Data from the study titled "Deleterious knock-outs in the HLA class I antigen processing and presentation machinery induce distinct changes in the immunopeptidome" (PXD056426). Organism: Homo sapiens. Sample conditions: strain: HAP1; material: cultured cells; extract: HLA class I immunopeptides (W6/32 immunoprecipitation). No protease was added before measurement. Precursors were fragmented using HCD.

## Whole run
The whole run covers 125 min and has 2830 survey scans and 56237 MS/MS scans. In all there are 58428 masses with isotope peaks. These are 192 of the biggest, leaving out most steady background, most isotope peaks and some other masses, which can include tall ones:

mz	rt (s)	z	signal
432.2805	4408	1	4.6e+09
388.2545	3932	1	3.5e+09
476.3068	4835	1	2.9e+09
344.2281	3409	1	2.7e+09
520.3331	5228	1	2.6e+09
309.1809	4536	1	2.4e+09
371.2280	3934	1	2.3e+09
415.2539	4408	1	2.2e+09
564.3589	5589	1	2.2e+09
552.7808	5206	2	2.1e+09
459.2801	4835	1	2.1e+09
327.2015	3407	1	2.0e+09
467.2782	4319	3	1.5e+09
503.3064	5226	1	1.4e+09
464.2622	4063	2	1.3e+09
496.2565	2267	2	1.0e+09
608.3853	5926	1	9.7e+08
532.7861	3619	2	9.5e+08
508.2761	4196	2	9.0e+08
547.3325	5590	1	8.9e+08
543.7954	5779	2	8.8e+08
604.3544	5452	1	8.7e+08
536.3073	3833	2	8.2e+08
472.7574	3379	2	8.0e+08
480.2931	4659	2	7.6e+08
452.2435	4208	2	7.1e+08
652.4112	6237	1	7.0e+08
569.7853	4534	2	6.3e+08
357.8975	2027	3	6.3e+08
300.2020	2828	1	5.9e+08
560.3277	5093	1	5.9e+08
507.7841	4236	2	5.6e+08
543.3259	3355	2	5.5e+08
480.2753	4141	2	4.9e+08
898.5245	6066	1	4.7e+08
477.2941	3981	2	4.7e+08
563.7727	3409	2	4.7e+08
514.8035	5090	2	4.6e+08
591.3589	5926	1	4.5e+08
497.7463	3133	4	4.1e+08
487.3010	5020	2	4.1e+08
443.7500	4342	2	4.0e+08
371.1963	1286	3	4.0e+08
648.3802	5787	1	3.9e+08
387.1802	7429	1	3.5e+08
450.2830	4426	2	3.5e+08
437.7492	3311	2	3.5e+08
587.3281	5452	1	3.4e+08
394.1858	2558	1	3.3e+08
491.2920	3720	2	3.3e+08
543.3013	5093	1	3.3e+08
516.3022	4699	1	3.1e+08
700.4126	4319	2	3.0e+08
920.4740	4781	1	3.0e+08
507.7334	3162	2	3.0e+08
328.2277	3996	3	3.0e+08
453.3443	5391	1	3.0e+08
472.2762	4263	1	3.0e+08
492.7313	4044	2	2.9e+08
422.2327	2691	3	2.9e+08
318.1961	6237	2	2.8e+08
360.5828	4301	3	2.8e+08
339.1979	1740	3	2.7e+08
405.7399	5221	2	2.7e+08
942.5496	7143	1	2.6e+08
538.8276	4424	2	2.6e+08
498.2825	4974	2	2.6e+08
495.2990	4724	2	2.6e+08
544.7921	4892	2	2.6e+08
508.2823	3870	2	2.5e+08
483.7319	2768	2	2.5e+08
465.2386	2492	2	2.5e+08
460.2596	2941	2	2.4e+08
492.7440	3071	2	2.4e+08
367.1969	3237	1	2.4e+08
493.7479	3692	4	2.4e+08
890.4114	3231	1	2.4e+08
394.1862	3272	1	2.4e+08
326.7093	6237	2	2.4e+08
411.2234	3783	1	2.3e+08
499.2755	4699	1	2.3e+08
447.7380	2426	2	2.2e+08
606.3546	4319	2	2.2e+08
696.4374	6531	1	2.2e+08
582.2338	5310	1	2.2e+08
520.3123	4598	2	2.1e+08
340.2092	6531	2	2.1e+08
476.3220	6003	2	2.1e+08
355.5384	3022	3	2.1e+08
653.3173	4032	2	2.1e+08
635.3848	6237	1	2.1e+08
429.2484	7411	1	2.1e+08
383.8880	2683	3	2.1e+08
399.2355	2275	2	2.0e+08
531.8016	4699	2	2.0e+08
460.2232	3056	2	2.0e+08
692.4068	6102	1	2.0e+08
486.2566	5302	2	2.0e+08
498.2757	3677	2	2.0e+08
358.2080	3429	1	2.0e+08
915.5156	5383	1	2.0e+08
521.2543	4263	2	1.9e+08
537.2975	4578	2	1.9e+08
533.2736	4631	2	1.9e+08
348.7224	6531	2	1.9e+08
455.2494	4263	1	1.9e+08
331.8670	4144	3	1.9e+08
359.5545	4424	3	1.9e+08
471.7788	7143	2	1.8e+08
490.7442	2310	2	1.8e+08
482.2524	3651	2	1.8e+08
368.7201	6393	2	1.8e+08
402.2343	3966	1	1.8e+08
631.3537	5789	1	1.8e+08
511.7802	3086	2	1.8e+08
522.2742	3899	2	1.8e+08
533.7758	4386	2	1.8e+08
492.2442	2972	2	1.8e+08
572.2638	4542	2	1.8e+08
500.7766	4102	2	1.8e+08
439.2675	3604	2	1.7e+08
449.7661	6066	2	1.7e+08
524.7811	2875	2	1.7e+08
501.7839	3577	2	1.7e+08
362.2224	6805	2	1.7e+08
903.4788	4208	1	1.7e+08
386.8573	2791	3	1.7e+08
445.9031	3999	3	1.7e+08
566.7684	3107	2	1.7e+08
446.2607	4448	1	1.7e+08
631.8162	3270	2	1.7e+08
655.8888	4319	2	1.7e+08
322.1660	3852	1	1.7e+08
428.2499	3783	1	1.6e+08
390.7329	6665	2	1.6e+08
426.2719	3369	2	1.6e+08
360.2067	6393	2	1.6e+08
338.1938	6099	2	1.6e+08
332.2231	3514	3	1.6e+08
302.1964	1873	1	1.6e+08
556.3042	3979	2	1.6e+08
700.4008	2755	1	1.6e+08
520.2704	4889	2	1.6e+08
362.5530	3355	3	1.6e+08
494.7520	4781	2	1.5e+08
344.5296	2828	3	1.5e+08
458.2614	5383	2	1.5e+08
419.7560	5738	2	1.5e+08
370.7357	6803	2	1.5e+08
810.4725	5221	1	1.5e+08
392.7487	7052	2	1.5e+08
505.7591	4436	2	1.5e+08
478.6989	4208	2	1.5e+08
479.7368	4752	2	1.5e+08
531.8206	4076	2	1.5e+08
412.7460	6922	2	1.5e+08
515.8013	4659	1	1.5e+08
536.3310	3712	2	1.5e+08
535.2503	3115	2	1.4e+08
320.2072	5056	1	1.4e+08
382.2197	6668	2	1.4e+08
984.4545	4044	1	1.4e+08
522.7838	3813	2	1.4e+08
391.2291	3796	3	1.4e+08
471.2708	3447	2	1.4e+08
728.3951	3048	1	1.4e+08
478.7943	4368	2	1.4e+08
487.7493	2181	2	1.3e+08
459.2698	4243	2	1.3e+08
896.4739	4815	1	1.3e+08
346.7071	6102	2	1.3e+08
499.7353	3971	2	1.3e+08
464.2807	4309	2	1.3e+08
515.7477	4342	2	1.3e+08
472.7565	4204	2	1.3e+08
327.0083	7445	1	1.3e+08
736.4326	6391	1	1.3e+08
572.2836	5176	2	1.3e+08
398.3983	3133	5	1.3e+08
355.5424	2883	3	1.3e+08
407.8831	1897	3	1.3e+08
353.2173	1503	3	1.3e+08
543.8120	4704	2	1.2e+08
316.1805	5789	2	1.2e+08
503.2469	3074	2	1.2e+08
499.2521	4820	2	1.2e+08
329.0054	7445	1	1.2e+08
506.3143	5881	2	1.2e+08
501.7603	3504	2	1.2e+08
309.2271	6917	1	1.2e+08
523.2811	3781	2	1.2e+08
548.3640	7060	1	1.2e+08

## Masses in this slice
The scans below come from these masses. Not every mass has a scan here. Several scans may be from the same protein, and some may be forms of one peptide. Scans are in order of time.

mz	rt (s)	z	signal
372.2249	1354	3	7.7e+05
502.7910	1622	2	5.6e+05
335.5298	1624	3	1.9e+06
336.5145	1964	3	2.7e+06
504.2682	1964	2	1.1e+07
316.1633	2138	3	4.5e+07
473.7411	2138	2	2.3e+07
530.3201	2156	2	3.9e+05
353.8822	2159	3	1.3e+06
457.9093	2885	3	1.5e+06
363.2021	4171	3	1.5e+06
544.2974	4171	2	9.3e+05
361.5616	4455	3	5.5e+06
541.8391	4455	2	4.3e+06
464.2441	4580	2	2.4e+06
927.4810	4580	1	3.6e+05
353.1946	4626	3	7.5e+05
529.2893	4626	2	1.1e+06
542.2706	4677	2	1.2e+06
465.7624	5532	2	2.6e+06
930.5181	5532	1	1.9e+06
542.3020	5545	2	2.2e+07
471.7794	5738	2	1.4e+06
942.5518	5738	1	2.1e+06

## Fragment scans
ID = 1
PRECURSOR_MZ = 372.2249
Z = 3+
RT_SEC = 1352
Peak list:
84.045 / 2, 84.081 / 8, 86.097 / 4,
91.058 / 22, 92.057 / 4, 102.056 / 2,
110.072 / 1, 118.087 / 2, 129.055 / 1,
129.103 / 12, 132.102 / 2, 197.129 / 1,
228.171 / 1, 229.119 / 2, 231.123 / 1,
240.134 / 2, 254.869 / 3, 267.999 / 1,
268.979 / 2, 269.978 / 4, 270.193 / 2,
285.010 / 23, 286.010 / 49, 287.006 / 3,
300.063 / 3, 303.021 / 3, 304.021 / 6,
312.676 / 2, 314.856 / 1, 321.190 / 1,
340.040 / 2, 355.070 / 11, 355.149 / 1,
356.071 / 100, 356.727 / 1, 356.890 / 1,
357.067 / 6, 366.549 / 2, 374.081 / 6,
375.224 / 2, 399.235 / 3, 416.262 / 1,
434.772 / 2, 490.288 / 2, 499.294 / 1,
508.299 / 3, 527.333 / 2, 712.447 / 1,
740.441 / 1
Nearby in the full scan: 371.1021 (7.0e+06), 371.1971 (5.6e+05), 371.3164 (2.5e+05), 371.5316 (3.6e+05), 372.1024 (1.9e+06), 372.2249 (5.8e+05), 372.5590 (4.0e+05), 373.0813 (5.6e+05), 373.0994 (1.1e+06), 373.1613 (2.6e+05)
Interpretation: RLEKNVKEV
Probability correct: 90%
Source protein: Dynamin-like GTPase OPA1, mitochondrial (OPA1, O60313)
Peak annotations: Imm-E-H2O at 84.045, Imm-K-NH3 at 84.081, Imm-L/I at 86.097, Imm-E at 102.056, y1 at 118.087, y2-H2O at 229.119, b2 at 270.193, b5-NH3++ at 312.676, b5++ at 321.190, precursor-NH3+++ at 366.549, y3 at 375.224, b3 at 399.235, b7++ at 434.772, b8-H2O++ at 490.288, b8++ at 499.294, b4 at 527.333, a6 at 712.447, b6 at 740.441

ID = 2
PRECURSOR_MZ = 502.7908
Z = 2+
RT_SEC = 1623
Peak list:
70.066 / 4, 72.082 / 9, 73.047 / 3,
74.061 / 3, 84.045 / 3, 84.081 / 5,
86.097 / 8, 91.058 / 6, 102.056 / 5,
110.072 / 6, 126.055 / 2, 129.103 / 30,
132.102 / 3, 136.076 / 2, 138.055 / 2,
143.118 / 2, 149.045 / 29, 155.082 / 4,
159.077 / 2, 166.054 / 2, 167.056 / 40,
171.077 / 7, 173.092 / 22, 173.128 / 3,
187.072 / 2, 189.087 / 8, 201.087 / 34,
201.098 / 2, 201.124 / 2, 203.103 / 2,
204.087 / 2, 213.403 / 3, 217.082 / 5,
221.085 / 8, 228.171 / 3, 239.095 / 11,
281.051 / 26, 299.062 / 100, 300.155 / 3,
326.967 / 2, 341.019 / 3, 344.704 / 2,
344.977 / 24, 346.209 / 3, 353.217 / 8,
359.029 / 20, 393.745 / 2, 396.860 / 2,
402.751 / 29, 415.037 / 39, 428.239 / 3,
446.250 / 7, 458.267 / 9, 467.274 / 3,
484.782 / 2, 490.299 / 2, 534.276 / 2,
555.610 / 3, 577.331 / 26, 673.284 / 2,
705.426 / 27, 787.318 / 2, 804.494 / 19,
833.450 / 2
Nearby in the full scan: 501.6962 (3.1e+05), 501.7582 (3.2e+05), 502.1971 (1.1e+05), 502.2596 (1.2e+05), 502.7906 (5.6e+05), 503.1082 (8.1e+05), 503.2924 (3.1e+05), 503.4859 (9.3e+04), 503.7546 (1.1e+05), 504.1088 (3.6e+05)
Interpretation: AEVKSRTTL
Probability correct: 99%
Source protein: Apoptosis-inducing factor 1, mitochondrial (AIFM1, O95831)
Peak annotations: Imm-V at 72.082, Imm-T at 74.061, Imm-E-H2O at 84.045, Imm-K-NH3 at 84.081, Imm-L/I at 86.097, Imm-E at 102.056, y1 at 132.102, a2 at 173.092, b2 at 201.087, b3 at 300.155, y6-NH3++ at 344.704, y6++ at 353.217, y7-H2O++ at 393.745, y7++ at 402.751, b8-H2O++ at 428.239, y8-H2O++ at 458.267, y8++ at 467.274, y4 at 490.299, y5 at 577.331, y6 at 705.426, y7 at 804.494

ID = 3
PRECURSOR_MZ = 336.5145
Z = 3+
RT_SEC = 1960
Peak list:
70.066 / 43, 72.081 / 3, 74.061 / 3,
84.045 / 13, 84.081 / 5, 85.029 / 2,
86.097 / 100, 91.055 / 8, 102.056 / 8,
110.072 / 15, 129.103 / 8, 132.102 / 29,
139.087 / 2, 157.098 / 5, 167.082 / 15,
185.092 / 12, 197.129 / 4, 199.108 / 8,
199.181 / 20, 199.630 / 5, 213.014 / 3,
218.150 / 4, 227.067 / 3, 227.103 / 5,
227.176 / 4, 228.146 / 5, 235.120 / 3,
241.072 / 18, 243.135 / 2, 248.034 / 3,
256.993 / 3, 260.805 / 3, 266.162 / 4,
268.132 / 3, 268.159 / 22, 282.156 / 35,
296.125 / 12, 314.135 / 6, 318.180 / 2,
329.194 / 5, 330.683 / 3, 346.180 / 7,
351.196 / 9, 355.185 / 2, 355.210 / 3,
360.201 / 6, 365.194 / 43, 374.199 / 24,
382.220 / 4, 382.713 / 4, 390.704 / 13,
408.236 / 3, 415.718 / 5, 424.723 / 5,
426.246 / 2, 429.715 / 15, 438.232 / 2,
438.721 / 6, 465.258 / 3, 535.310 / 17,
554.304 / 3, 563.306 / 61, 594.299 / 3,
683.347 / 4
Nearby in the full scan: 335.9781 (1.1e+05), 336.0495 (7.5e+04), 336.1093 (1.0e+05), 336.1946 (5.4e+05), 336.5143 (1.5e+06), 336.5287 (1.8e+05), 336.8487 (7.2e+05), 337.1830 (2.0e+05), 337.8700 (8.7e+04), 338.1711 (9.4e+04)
Interpretation: RATPHPSEL
Probability correct: 99%
Source protein: Protein scribble homolog (SCRIB, Q14160)
Peak annotations: Imm-P at 70.066, Imm-T at 74.061, Imm-E-H2O at 84.045, Imm-L/I at 86.097, Imm-E at 102.056, Imm-H at 110.072, y1 at 132.102, int. PS-CO at 157.098, int. PS-H2O at 167.082, int. PS at 185.092, int. TP at 199.108, b2 at 228.146, int. PH at 235.120, y2-H2O at 243.135, b5++ at 282.156, int. PSE-H2O at 296.125, int. PSE at 314.135, b3 at 329.194, b6++ at 330.683, b7-H2O++ at 365.194, b7++ at 374.199, b4-H2O at 408.236, b4 at 426.246, b8-H2O++ at 429.715, b8++ at 438.721, a5 at 535.310, b5 at 563.306

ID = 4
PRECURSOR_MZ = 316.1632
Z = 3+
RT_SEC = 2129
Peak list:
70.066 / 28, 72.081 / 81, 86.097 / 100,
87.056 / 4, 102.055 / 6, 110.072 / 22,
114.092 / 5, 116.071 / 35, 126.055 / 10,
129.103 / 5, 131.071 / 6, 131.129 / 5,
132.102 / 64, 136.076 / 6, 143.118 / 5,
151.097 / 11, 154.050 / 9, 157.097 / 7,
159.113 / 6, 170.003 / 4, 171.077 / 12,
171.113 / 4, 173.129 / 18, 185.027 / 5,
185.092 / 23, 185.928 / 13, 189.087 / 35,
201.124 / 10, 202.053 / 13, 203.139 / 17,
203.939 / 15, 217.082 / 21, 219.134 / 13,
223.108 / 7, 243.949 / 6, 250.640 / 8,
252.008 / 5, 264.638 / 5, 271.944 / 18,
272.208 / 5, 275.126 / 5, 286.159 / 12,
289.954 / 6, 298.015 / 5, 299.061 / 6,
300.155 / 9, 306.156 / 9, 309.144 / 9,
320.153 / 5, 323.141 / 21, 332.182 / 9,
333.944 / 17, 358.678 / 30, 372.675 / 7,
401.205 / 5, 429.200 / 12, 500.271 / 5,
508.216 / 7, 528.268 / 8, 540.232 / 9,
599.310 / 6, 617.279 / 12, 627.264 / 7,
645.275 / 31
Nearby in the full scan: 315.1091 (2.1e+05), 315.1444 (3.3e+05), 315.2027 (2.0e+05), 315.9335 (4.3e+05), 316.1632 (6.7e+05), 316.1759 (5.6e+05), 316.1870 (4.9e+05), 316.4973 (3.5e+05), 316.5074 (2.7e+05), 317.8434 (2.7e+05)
Interpretation: SEGPHHVAL
Probability correct: 90%
Lower-ranked matches: LGIDTEDAI [5%]
More than one peptide fits the precursor and some of the fragments.
Source protein: Dynamin-like GTPase OPA1, mitochondrial (OPA1, O60313)
Peak annotations under the best match: Imm-P at 70.066, Imm-V at 72.081, Imm-L/I at 86.097, Imm-E at 102.055, Imm-H at 110.072, y1-H2O at 114.092, y1 at 132.102, int. VA-CO at 143.118, int. VA at 171.113, a2 at 189.087, y2 at 203.139, b2 at 217.082, int. HH at 275.126, b6++ at 323.141, b7++ at 372.675, int. GPHH at 429.200, b5 at 508.216, a6 at 617.279, b6-H2O at 627.264, b6 at 645.275

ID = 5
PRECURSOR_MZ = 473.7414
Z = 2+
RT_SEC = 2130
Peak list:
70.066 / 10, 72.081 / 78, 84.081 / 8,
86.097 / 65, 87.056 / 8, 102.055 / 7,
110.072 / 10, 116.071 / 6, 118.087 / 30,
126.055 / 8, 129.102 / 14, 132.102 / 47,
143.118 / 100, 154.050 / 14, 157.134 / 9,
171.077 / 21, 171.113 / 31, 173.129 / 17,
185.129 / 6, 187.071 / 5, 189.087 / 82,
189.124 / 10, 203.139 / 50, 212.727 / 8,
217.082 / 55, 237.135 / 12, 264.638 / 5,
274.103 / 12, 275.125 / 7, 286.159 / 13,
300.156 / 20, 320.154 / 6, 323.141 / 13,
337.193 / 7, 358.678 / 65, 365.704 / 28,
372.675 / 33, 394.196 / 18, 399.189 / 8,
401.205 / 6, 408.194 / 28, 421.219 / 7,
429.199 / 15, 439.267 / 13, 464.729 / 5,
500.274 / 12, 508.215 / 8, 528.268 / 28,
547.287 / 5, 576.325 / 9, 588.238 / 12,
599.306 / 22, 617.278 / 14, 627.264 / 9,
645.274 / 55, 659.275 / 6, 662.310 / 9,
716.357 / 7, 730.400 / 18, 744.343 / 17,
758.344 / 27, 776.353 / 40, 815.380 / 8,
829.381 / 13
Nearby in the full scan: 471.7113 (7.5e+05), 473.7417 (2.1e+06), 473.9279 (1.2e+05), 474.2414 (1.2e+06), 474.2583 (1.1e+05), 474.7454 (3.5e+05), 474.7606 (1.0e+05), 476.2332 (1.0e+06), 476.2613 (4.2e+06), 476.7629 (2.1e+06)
The same neutral mass as scan 4, in a different charge state and at about the same time. The peaks in common include scan 4's b2, b5, b6, b6++, b7++, y1 and y2.
Interpretation: SEGPHHVAL
Probability correct: 99%
Source protein: Dynamin-like GTPase OPA1, mitochondrial (OPA1, O60313)
Peak annotations: Imm-P at 70.066, Imm-V at 72.081, Imm-L/I at 86.097, Imm-E at 102.055, Imm-H at 110.072, y1 at 132.102, y2-H2O at 185.129, int. EG at 187.071, a2 at 189.087, y2 at 203.139, b2 at 217.082, int. HV at 237.135, b3 at 274.103, int. HH at 275.125, b6++ at 323.141, y6++ at 337.193, y7++ at 365.704, b7++ at 372.675, b8-H2O++ at 399.189, b8++ at 408.194, y8-H2O++ at 421.219, int. GPHH at 429.199, y4 at 439.267, b5 at 508.215, y5 at 576.325, a6 at 617.278, b6-H2O at 627.264, b6 at 645.274, y7 at 730.400, b7 at 744.343, b8 at 815.380
Looks chimeric with: GLNDRSDAV (2+, m/z 473.73): y1 at 118.087, b2 at 171.113, y2 at 189.124, y5 at 547.287, y6 at 662.310, b7 at 758.344, y7 at 776.353, b8 at 829.381

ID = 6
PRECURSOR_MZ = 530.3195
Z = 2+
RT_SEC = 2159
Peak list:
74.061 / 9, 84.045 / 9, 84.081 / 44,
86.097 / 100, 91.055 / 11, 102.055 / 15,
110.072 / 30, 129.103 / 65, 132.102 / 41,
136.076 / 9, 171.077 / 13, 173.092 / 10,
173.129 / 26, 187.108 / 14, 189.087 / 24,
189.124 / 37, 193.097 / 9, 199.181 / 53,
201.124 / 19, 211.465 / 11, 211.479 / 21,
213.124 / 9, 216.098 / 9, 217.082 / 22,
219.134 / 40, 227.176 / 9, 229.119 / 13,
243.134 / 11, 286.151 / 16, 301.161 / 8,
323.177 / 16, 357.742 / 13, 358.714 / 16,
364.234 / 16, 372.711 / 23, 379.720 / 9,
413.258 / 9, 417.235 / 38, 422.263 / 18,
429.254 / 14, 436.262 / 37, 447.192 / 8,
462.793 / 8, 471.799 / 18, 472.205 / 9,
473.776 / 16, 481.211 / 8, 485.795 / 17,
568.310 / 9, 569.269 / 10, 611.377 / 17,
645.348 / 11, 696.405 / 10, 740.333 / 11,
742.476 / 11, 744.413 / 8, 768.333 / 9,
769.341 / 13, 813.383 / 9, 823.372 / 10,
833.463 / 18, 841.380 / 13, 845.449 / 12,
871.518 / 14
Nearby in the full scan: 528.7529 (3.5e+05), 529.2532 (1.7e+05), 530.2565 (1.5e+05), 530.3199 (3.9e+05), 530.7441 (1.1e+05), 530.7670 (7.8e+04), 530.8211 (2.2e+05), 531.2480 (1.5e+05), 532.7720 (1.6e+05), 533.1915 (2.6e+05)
Interpretation: LLHKHIEVA
Probability correct: 99%
Source protein: Actin-binding protein WASF1 (WASF1, Q92558)
Peak annotations: Imm-E-H2O at 84.045, Imm-K-NH3 at 84.081, Imm-L/I at 86.097, Imm-E at 102.055, Imm-H at 110.072, y2 at 189.124, a2 at 199.181, b2 at 227.176, b3 at 364.234, y7++ at 417.235, b7++ at 436.262, y8++ at 473.776, b8++ at 485.795, y5 at 568.310, b5-H2O at 611.377, y6 at 696.405, b6 at 742.476, y7 at 833.463, b7 at 871.518

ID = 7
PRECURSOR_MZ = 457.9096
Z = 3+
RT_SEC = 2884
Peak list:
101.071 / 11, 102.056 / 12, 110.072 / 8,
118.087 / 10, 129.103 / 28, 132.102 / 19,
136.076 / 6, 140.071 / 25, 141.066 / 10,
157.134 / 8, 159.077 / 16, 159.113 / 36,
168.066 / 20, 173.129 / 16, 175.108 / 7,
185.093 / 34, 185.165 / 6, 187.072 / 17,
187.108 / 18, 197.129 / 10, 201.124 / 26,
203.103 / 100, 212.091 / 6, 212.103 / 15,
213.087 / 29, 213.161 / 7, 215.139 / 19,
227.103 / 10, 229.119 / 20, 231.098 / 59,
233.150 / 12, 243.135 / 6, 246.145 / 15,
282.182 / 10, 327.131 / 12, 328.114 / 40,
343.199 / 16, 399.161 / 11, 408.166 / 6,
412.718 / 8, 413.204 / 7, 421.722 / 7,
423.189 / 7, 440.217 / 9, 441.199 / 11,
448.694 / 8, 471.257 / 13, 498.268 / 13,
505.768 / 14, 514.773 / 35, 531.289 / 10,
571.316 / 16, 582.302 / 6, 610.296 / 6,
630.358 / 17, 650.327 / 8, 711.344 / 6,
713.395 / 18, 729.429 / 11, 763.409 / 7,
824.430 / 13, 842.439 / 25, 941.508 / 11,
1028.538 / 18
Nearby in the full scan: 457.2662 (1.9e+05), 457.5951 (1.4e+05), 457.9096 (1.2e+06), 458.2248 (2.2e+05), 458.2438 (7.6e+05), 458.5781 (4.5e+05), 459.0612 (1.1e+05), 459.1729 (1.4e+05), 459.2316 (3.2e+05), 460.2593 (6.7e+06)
Interpretation: TEISVESKHQTL
Probability correct: 99%
Source protein: Twinfilin-2 (TWF2, Q6IBS0)
Peak annotations: Imm-Q at 101.071, Imm-E at 102.056, Imm-H at 110.072, y1 at 132.102, int. SV-CO at 159.113, int. IS-CO at 173.129, int. SV at 187.108, int. IS at 201.124, a2 at 203.103, b2-H2O at 213.087, y2-H2O at 215.139, int. VE at 229.119, b2 at 231.098, y2 at 233.150, int. EI at 243.135, y3-H2O at 343.199, y7-H2O++ at 412.718, b4-H2O at 413.204, y7++ at 421.722, y8++ at 471.257, y4 at 498.268, y9-H2O++ at 505.768, y9++ at 514.773, y10++ at 571.316, y6 at 713.395, y7-H2O at 824.430, y7 at 842.439, y8 at 941.508, y9 at 1028.538

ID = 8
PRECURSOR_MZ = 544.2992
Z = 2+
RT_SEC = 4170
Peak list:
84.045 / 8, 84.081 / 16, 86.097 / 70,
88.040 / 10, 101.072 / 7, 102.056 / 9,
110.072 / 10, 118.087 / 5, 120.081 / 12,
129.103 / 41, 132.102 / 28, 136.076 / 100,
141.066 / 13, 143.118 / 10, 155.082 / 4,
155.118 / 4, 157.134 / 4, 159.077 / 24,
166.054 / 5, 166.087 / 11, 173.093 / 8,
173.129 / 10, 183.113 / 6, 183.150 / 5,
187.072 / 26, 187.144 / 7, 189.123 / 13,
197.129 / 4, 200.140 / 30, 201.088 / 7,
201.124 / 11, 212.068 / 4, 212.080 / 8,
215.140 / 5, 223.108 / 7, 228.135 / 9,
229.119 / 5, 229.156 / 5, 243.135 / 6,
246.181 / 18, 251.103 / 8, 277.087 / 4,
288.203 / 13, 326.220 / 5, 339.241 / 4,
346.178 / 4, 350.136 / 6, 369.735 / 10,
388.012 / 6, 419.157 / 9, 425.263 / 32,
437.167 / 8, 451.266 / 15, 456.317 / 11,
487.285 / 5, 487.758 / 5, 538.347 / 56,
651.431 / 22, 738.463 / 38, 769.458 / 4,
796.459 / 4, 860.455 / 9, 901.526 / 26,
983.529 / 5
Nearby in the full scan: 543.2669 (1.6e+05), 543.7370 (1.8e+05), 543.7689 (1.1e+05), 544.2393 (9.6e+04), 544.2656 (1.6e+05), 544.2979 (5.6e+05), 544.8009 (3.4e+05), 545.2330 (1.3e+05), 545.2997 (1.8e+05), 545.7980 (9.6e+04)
Interpretation: GEYSILHRL
Probability correct: 99%
Source protein: Phospholipase D2 (PLD2, O14939)
Peak annotations: Imm-E-H2O at 84.045, Imm-L/I at 86.097, Imm-E at 102.056, Imm-H at 110.072, y1 at 132.102, Imm-Y at 136.076, a2 at 159.077, int. SI-CO at 173.129, int. SI-H2O at 183.113, b2 at 187.072, int. SI at 201.124, int. YS-CO at 223.108, int. YS at 251.103, y2 at 288.203, y5++ at 326.220, b3 at 350.136, y6++ at 369.735, b4-H2O at 419.157, y3 at 425.263, b4 at 437.167, y7++ at 451.266, y4 at 538.347, y5 at 651.431, y6 at 738.463, y7 at 901.526

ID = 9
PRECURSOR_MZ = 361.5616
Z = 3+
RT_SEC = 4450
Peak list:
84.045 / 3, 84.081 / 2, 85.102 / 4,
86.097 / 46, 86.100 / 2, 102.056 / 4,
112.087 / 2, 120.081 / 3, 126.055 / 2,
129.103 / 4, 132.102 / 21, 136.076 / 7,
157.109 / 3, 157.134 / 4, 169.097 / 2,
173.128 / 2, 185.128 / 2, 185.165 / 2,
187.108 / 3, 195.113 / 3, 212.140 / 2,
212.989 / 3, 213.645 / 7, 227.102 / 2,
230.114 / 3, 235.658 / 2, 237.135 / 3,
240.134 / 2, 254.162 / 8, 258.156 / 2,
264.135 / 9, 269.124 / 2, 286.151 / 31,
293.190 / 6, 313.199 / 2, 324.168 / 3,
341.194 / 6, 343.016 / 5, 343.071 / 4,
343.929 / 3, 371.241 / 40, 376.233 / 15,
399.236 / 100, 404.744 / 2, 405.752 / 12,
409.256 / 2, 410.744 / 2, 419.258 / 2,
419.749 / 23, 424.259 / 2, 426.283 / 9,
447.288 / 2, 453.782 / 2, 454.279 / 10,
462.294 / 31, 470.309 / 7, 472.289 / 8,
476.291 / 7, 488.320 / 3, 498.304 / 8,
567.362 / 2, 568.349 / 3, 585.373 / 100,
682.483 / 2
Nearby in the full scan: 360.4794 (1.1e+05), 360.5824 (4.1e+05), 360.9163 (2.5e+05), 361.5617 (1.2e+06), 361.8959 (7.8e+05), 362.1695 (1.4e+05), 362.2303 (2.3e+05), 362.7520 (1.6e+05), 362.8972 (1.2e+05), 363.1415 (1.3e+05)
Interpretation: RELVPRSIL
Probability correct: 99%
Source protein: LIM domain-binding protein 2 (LDB2, O43679)
Peak annotations: Imm-E-H2O at 84.045, Imm-L/I at 86.097, Imm-E at 102.056, Imm-R-NH3 at 112.087, y1 at 132.102, y4-H2O++ at 235.658, int. PR at 254.162, a2 at 258.156, b2-NH3 at 269.124, b2 at 286.151, y5++ at 293.190, int. PRS at 341.194, a3 at 371.241, b6++ at 376.233, b3 at 399.236, b7-H2O++ at 410.744, b7++ at 419.749, int. PRSI at 454.279, y4-H2O at 470.309, b8++ at 476.291, y4 at 488.320, b4 at 498.304, y5-H2O at 567.362, y5-NH3 at 568.349, y5 at 585.373

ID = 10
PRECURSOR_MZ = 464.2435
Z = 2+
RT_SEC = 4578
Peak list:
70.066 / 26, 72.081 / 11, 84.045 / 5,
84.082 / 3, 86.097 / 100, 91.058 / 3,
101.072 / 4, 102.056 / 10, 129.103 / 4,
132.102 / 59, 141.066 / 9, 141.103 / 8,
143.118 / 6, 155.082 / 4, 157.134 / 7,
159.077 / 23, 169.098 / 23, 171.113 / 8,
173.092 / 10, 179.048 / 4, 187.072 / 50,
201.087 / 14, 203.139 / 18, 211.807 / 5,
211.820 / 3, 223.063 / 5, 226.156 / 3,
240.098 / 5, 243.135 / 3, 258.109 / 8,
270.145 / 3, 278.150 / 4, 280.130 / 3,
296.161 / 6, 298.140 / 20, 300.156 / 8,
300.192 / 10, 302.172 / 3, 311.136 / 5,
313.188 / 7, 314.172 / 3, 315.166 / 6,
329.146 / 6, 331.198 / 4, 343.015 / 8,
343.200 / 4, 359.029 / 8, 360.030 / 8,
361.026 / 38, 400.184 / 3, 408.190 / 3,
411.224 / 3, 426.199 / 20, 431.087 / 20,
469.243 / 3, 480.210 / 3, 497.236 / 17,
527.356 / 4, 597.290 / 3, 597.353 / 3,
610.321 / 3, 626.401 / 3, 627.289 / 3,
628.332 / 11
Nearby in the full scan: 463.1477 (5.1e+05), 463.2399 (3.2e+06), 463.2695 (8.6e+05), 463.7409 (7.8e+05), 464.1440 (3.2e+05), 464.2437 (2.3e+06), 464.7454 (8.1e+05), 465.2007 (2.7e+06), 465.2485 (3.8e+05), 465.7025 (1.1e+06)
Interpretation: GELPAEQAI
Probability correct: 99%
Source protein: Ubiquitin carboxyl-terminal hydrolase 9X (USP9X, Q93008) (or a close relative)
Peak annotations: Imm-P at 70.066, Imm-E-H2O at 84.045, Imm-L/I at 86.097, Imm-Q at 101.072, Imm-E at 102.056, y1 at 132.102, int. PA-CO at 141.103, a2 at 159.077, int. PA at 169.098, int. AE-CO at 173.092, b2 at 187.072, int. AE at 201.087, y2 at 203.139, int. EQ-H2O at 240.098, int. EL at 243.135, int. EQ at 258.109, int. PAE-H2O at 280.130, int. PAE at 298.140, b3 at 300.156, int. AEQ-H2O at 311.136, y3-H2O at 313.188, y3-NH3 at 314.172, int. AEQ at 329.146, y3 at 331.198, int. AEQA at 400.184, int. ELPA at 411.224, int. PAEQ at 426.199, int. PAEQA at 497.236, b6 at 597.290, y6-H2O at 610.321, y6 at 628.332

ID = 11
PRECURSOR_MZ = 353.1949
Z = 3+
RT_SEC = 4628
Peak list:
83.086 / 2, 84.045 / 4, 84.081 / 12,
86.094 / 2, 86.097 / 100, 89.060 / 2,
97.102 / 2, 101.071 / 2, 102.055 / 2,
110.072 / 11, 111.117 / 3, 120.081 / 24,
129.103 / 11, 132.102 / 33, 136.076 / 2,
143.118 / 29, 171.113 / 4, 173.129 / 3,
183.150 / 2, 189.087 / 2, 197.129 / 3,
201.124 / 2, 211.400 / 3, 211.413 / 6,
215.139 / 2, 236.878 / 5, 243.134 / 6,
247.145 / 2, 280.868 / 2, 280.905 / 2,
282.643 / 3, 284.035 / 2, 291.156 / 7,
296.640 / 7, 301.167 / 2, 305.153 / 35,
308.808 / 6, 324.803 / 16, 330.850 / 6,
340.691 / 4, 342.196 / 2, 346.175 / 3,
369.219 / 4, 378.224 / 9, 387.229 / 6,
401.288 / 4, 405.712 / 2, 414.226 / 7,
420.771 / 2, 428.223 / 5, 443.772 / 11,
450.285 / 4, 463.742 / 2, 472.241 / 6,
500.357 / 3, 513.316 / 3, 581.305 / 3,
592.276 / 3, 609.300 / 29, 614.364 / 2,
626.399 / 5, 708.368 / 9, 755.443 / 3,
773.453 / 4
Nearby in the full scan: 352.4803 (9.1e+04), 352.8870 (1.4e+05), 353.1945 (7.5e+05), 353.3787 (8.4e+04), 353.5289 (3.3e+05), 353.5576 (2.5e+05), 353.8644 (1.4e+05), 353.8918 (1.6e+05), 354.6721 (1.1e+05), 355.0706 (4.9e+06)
Interpretation: KEDVHVFAL
Probability correct: 99%
Source protein: DNA-directed primase/polymerase protein (PRIMPOL, Q96LW4)
Peak annotations: Imm-E-H2O at 84.045, Imm-K-NH3 at 84.081, Imm-L/I at 86.097, Imm-E at 102.055, Imm-H at 110.072, Imm-F at 120.081, y1 at 132.102, int. VF at 247.145, b5-NH3++ at 296.640, b5++ at 305.153, b6-NH3++ at 346.175, b7++ at 428.223, b8++ at 463.742, b4 at 472.241, a5 at 581.305, b5-NH3 at 592.276, b5 at 609.300, b6 at 708.368

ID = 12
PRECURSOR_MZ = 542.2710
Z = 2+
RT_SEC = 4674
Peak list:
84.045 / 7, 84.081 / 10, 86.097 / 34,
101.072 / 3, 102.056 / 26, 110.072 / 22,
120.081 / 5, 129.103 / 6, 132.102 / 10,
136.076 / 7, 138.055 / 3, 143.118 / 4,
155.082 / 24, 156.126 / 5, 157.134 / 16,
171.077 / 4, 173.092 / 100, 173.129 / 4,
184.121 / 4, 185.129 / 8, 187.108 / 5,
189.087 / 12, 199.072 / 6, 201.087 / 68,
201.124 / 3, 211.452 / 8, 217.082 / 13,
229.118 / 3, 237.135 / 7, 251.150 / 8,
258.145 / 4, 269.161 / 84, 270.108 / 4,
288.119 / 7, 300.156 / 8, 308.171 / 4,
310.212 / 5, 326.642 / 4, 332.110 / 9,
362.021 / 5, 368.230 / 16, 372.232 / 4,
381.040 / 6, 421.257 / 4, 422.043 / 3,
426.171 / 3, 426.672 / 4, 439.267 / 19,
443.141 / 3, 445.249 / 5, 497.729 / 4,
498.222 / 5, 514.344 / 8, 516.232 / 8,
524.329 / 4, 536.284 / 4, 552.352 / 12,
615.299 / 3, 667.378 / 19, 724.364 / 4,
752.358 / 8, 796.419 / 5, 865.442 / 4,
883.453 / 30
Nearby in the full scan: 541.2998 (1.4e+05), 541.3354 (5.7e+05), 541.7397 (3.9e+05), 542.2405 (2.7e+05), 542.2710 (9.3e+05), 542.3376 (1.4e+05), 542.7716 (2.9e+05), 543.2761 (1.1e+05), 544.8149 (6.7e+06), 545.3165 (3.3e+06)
Interpretation: AESEDLAVHL
Probability correct: 99%
Source protein: Ras-specific guanine nucleotide-releasing factor RalGPS2 (RALGPS2, Q86X27)
Peak annotations: Imm-E-H2O at 84.045, Imm-L/I at 86.097, Imm-E at 102.056, Imm-H at 110.072, y1 at 132.102, int. LA-CO at 157.134, a2 at 173.092, int. LA at 185.129, int. ES-CO at 189.087, int. ES-H2O at 199.072, b2 at 201.087, int. DL-CO at 201.124, int. ES at 217.082, int. DL at 229.118, int. VH at 237.135, y2-H2O at 251.150, y2 at 269.161, b3-H2O at 270.108, b3 at 288.119, int. DLA at 300.156, int. AVH at 308.171, int. SED at 332.110, y3 at 368.230, y4-H2O at 421.257, y4 at 439.267, y5 at 552.352, y6 at 667.378, y7 at 796.419, y8-H2O at 865.442, y8 at 883.453

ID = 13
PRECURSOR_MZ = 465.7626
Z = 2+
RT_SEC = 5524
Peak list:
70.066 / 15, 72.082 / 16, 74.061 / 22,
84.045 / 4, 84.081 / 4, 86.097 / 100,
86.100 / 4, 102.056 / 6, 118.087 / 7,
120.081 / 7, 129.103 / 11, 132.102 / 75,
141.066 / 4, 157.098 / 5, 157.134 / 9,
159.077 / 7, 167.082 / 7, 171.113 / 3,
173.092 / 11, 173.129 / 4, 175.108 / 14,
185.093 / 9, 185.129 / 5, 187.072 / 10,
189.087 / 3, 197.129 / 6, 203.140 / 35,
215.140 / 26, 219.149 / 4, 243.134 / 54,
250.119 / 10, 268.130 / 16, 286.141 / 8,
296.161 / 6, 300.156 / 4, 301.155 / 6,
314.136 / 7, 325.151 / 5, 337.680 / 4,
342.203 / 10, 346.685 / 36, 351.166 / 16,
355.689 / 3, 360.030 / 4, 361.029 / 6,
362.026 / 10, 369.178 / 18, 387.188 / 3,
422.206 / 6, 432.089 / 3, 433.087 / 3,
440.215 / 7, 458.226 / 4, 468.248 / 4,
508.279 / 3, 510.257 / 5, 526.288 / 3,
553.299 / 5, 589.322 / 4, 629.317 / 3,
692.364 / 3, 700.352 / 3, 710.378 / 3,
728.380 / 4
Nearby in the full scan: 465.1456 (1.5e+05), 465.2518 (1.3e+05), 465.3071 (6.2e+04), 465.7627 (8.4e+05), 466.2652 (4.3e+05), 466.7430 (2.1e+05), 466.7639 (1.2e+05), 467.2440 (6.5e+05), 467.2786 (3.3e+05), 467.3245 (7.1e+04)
Interpretation: LEVPSTTAL
Probability correct: 98%
Source protein: Protein SON (SON, P18583)
Peak annotations: Imm-P at 70.066, Imm-V at 72.082, Imm-T at 74.061, Imm-E-H2O at 84.045, Imm-L/I at 86.097, Imm-E at 102.056, y1 at 132.102, int. PS-CO at 157.098, int. PS-H2O at 167.082, int. TA at 173.092, int. PS at 185.093, y2-H2O at 185.129, int. ST at 189.087, int. VP at 197.129, y2 at 203.140, a2 at 215.140, b2 at 243.134, int. PST-H2O at 268.130, int. PST at 286.141, b3 at 342.203, int. PSTT at 387.188, int. PSTTA at 458.226, b5-H2O at 508.279, b5 at 526.288, y6 at 589.322, b7-H2O at 710.378, b7 at 728.380

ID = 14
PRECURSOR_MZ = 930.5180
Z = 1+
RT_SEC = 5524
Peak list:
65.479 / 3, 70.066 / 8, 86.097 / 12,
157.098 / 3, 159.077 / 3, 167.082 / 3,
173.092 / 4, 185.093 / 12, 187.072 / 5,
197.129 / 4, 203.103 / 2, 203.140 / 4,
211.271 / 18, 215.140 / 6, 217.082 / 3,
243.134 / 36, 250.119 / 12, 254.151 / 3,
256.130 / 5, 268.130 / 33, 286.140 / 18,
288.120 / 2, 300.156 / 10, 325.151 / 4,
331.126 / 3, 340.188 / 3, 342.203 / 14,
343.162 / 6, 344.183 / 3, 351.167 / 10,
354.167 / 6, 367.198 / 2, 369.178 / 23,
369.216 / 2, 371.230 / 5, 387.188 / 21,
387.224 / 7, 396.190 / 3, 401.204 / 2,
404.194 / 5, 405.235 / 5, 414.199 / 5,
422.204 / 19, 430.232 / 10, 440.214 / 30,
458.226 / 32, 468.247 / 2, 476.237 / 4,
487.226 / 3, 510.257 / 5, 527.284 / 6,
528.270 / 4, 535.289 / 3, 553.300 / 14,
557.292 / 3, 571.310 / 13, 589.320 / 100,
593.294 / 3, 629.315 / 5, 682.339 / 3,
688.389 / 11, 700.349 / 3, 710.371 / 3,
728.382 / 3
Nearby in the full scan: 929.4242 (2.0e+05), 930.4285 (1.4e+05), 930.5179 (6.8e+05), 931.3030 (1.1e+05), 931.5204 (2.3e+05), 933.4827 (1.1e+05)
Same neutral mass as scan 13, at another charge and at about the same time. Recurring here: that scan's b2, b3, b7, y2 and y6.
Interpretation: LEVPSTTAL
Probability correct: 99%
Source protein: Protein SON (SON, P18583)
Peak annotations: Imm-P at 70.066, Imm-L/I at 86.097, y2 at 203.140, a2 at 215.140, b2 at 243.134, int. PST-H2O at 268.130, int. PST at 286.140, b3 at 342.203, int. PSTT at 387.188, y4-H2O at 387.224, y4 at 405.235, int. PSTTA at 458.226, y6-H2O at 571.310, y6 at 589.320, y7 at 688.389, b7-H2O at 710.371, b7 at 728.382

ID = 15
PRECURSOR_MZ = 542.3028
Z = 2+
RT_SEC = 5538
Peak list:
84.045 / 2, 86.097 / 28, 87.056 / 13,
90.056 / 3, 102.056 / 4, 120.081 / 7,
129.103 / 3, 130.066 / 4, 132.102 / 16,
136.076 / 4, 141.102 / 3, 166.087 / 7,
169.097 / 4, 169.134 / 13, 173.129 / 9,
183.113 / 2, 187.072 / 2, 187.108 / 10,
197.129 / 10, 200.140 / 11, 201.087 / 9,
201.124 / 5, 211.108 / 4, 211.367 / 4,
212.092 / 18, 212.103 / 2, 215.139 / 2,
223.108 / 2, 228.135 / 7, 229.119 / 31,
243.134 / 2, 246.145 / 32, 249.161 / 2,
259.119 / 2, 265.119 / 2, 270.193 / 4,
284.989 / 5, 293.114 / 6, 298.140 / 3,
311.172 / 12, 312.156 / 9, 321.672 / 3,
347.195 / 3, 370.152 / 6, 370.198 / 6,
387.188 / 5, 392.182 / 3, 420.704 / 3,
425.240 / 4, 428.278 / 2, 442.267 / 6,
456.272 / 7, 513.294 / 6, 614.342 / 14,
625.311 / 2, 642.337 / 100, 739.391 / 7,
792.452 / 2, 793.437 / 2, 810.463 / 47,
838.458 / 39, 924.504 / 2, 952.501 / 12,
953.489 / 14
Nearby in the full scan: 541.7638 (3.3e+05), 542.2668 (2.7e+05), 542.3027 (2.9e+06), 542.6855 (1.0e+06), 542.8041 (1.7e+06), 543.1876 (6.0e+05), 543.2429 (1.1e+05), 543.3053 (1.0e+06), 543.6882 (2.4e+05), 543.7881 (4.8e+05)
Interpretation: RLWGEPVNL
Probability correct: 99%
Source protein: Ubiquitin carboxyl-terminal hydrolase 9X (USP9X, Q93008) (or a close relative)
Peak annotations: Imm-E-H2O at 84.045, Imm-L/I at 86.097, Imm-N at 87.056, Imm-E at 102.056, y1 at 132.102, int. PV-CO at 169.134, int. GE at 187.072, int. PV at 197.129, y2-H2O at 228.135, y2-NH3 at 229.119, y2 at 246.145, b2 at 270.193, int. PVN at 311.172, b5++ at 321.672, b6++ at 370.198, y4-NH3 at 425.240, a3 at 428.278, y4 at 442.267, b3 at 456.272, b4 at 513.294, a5 at 614.342, b5-NH3 at 625.311, b5 at 642.337, b6 at 739.391, a7 at 810.463, b7 at 838.458, a8 at 924.504, b8 at 952.501

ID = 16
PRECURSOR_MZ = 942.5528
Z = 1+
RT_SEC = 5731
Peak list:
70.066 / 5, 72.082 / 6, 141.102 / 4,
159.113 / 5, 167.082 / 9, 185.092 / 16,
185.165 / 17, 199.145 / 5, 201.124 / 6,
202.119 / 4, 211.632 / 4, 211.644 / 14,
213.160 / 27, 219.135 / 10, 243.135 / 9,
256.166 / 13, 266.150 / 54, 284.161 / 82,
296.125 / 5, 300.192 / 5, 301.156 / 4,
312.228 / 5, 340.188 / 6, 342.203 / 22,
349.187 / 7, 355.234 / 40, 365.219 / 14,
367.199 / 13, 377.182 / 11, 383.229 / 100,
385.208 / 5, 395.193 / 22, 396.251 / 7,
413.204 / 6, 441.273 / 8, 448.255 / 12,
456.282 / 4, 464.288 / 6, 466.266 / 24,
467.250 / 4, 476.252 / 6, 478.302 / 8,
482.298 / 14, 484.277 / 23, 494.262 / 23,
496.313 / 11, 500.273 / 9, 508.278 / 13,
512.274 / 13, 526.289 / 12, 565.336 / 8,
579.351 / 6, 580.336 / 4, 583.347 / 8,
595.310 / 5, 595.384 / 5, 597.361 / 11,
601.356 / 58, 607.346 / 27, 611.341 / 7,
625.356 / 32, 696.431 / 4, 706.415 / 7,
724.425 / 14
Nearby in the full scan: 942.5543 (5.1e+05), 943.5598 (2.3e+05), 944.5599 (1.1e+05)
Interpretation: VLEPSVVTV
Probability correct: 99%
Source protein: Protein SON (SON, P18583)
Peak annotations: Imm-P at 70.066, Imm-V at 72.082, a2 at 185.165, y2-H2O at 201.124, b2 at 213.160, y2 at 219.135, int. PSV-H2O at 266.150, int. PSV at 284.161, y3-H2O at 300.192, int. LEP at 340.188, b3 at 342.203, int. PSVV at 383.229, int. EPSV at 413.204, int. PSVVT at 484.277, b5-H2O at 508.278, b5 at 526.289, y6-H2O at 583.347, a6 at 597.361, y6 at 601.356, b6-H2O at 607.346, b6 at 625.356, a7 at 696.431, b7-H2O at 706.415, b7 at 724.425

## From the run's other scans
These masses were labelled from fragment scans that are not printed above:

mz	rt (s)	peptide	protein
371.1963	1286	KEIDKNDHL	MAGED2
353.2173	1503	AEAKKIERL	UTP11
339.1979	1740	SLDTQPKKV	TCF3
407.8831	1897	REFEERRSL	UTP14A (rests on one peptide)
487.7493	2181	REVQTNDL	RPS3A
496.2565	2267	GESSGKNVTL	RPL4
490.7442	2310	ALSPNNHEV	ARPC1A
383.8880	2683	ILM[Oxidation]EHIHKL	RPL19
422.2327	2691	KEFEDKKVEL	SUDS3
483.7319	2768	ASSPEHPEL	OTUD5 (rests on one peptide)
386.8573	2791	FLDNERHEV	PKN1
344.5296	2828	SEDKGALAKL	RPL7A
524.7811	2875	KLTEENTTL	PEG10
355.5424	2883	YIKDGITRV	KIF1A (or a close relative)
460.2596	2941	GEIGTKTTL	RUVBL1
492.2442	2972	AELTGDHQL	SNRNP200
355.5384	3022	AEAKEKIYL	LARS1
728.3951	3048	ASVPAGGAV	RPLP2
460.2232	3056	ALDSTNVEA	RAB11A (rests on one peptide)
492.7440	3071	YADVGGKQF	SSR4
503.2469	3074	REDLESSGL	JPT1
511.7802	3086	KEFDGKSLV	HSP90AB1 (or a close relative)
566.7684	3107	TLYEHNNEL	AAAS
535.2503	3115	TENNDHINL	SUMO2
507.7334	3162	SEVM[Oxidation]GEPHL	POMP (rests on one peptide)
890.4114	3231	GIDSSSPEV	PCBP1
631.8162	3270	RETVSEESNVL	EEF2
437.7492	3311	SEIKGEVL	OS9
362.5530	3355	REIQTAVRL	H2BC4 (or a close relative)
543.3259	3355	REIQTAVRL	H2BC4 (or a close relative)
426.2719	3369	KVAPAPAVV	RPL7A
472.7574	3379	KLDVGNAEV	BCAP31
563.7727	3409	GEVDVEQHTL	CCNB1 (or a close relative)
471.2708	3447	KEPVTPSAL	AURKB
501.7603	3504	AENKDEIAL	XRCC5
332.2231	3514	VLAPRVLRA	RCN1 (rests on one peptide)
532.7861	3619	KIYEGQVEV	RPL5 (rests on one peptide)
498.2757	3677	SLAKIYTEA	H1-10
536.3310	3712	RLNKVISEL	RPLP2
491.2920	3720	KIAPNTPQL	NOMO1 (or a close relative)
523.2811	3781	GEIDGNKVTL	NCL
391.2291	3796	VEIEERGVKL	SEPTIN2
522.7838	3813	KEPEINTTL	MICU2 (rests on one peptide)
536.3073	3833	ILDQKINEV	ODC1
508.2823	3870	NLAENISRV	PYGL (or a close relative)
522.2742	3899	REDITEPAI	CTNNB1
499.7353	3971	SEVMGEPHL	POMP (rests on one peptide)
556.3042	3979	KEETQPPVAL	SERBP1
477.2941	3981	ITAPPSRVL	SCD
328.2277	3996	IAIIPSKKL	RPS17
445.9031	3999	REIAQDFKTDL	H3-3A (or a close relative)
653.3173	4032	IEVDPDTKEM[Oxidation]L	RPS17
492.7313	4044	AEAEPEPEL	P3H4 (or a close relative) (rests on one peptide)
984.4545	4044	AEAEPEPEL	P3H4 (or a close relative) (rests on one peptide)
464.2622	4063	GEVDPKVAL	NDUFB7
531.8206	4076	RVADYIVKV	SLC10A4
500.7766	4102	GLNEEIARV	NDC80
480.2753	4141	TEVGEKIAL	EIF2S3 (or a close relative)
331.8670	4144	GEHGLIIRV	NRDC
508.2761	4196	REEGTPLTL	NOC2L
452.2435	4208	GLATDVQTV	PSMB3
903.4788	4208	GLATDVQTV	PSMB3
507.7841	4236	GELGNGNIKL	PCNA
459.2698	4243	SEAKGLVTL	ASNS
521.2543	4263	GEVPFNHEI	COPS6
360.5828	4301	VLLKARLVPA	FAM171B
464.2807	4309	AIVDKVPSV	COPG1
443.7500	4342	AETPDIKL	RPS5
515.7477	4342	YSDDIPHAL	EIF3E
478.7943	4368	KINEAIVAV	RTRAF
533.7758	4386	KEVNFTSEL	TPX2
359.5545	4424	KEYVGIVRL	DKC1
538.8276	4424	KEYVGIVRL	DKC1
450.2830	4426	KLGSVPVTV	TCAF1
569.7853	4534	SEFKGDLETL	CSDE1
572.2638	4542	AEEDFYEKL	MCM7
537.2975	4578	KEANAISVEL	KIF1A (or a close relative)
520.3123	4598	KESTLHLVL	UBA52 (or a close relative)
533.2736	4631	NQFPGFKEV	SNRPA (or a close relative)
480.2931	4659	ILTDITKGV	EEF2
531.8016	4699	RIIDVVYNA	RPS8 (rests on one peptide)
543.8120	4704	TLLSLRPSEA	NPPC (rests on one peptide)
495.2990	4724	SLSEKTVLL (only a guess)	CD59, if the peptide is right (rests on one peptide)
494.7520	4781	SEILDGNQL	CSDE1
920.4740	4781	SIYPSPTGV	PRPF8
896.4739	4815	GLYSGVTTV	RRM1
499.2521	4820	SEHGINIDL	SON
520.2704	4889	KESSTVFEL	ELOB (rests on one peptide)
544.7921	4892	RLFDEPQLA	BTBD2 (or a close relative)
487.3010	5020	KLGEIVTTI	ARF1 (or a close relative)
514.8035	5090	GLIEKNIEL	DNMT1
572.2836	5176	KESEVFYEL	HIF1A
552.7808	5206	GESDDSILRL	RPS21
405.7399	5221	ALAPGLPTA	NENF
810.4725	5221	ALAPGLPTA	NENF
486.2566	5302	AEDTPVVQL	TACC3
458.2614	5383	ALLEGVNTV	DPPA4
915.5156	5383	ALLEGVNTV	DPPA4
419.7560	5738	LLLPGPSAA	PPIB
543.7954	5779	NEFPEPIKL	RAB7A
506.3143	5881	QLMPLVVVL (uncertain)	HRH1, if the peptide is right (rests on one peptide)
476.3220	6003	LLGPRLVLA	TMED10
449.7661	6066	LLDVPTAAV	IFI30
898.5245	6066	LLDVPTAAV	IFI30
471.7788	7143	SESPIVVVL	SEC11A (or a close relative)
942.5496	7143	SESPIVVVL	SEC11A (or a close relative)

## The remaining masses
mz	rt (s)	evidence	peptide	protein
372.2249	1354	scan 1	RLEKNVKEV	OPA1
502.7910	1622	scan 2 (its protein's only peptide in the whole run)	AEVKSRTTL	AIFM1 (rests on one peptide)
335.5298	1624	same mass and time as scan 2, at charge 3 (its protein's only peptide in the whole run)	AEVKSRTTL	AIFM1 (rests on one peptide)
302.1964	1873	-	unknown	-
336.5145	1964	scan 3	RATPHPSEL	SCRIB
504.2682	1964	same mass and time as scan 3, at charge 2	RATPHPSEL	SCRIB
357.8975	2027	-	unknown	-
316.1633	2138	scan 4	SEGPHHVAL	OPA1
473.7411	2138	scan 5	SEGPHHVAL	OPA1
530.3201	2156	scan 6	LLHKHIEVA	WASF1
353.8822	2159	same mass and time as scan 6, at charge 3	LLHKHIEVA	WASF1
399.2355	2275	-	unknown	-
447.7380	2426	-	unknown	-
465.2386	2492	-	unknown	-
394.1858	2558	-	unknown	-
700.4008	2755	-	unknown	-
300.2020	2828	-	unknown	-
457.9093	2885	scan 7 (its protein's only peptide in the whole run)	TEISVESKHQTL	TWF2 (rests on one peptide)
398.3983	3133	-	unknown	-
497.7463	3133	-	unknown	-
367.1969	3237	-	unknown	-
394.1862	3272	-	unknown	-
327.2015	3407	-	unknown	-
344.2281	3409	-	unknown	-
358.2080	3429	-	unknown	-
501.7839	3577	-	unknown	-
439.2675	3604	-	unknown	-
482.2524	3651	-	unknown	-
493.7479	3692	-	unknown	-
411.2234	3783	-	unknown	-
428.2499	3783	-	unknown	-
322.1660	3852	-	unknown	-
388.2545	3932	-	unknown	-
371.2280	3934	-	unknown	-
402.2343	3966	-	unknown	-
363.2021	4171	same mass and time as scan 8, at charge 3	GEYSILHRL	PLD2
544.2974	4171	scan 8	GEYSILHRL	PLD2
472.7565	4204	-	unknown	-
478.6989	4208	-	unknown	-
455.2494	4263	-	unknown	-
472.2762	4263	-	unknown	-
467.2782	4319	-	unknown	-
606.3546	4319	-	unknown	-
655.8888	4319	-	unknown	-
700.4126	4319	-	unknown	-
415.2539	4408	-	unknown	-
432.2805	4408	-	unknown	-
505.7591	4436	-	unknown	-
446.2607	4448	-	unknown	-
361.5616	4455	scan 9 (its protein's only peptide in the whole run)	RELVPRSIL	LDB2 (rests on one peptide)
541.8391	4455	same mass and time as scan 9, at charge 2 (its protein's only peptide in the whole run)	RELVPRSIL	LDB2 (rests on one peptide)
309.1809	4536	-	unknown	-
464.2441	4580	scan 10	GELPAEQAI	USP9X (or a close relative)
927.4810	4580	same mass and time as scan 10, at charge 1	GELPAEQAI	USP9X (or a close relative)
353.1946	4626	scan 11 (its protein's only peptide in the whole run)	KEDVHVFAL	PRIMPOL (rests on one peptide)
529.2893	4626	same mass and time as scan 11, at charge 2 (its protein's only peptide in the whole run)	KEDVHVFAL	PRIMPOL (rests on one peptide)
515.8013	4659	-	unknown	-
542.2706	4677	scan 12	AESEDLAVHL	RALGPS2
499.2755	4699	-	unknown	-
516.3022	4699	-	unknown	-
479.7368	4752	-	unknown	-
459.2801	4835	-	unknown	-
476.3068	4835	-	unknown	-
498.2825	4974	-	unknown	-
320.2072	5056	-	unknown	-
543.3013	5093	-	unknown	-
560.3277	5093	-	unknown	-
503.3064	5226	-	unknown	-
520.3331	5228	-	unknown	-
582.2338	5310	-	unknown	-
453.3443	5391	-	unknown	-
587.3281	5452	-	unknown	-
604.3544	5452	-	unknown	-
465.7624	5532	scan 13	LEVPSTTAL	SON
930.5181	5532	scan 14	LEVPSTTAL	SON
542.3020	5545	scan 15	RLWGEPVNL	USP9X (or a close relative)
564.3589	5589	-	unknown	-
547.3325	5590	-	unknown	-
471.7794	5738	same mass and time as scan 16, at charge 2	VLEPSVVTV	SON
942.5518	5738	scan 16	VLEPSVVTV	SON
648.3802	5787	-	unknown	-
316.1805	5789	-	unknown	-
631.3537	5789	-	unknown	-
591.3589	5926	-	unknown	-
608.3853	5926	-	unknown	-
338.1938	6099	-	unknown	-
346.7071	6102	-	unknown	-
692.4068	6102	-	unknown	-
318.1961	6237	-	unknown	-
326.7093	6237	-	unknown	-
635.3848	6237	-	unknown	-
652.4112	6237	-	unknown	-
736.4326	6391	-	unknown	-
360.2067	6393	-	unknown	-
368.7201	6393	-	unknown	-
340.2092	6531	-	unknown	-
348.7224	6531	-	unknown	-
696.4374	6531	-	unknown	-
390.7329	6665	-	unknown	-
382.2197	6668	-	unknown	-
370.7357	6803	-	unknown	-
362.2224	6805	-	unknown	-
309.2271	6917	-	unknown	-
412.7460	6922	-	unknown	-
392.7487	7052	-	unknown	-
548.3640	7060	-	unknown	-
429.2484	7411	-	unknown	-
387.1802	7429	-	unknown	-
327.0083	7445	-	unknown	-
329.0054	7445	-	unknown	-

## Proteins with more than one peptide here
- Scans 1, 4 and 5: 2 peptides of Dynamin-like GTPase OPA1, mitochondrial (OPA1, O60313). These scans cover residues 332-340 and 905-913 of its 960 residues.
- Scans 10 and 15: 2 peptides of Ubiquitin carboxyl-terminal hydrolase 9X (USP9X, Q93008). These scans cover residues 1481-1489 and 1672-1680 of its 2554 residues. Each could also come from a close relative.
- Scans 13, 14 and 16: 2 peptides of Protein SON (SON, P18583). These scans cover residues 673-681 and 1383-1391 of its 2426 residues.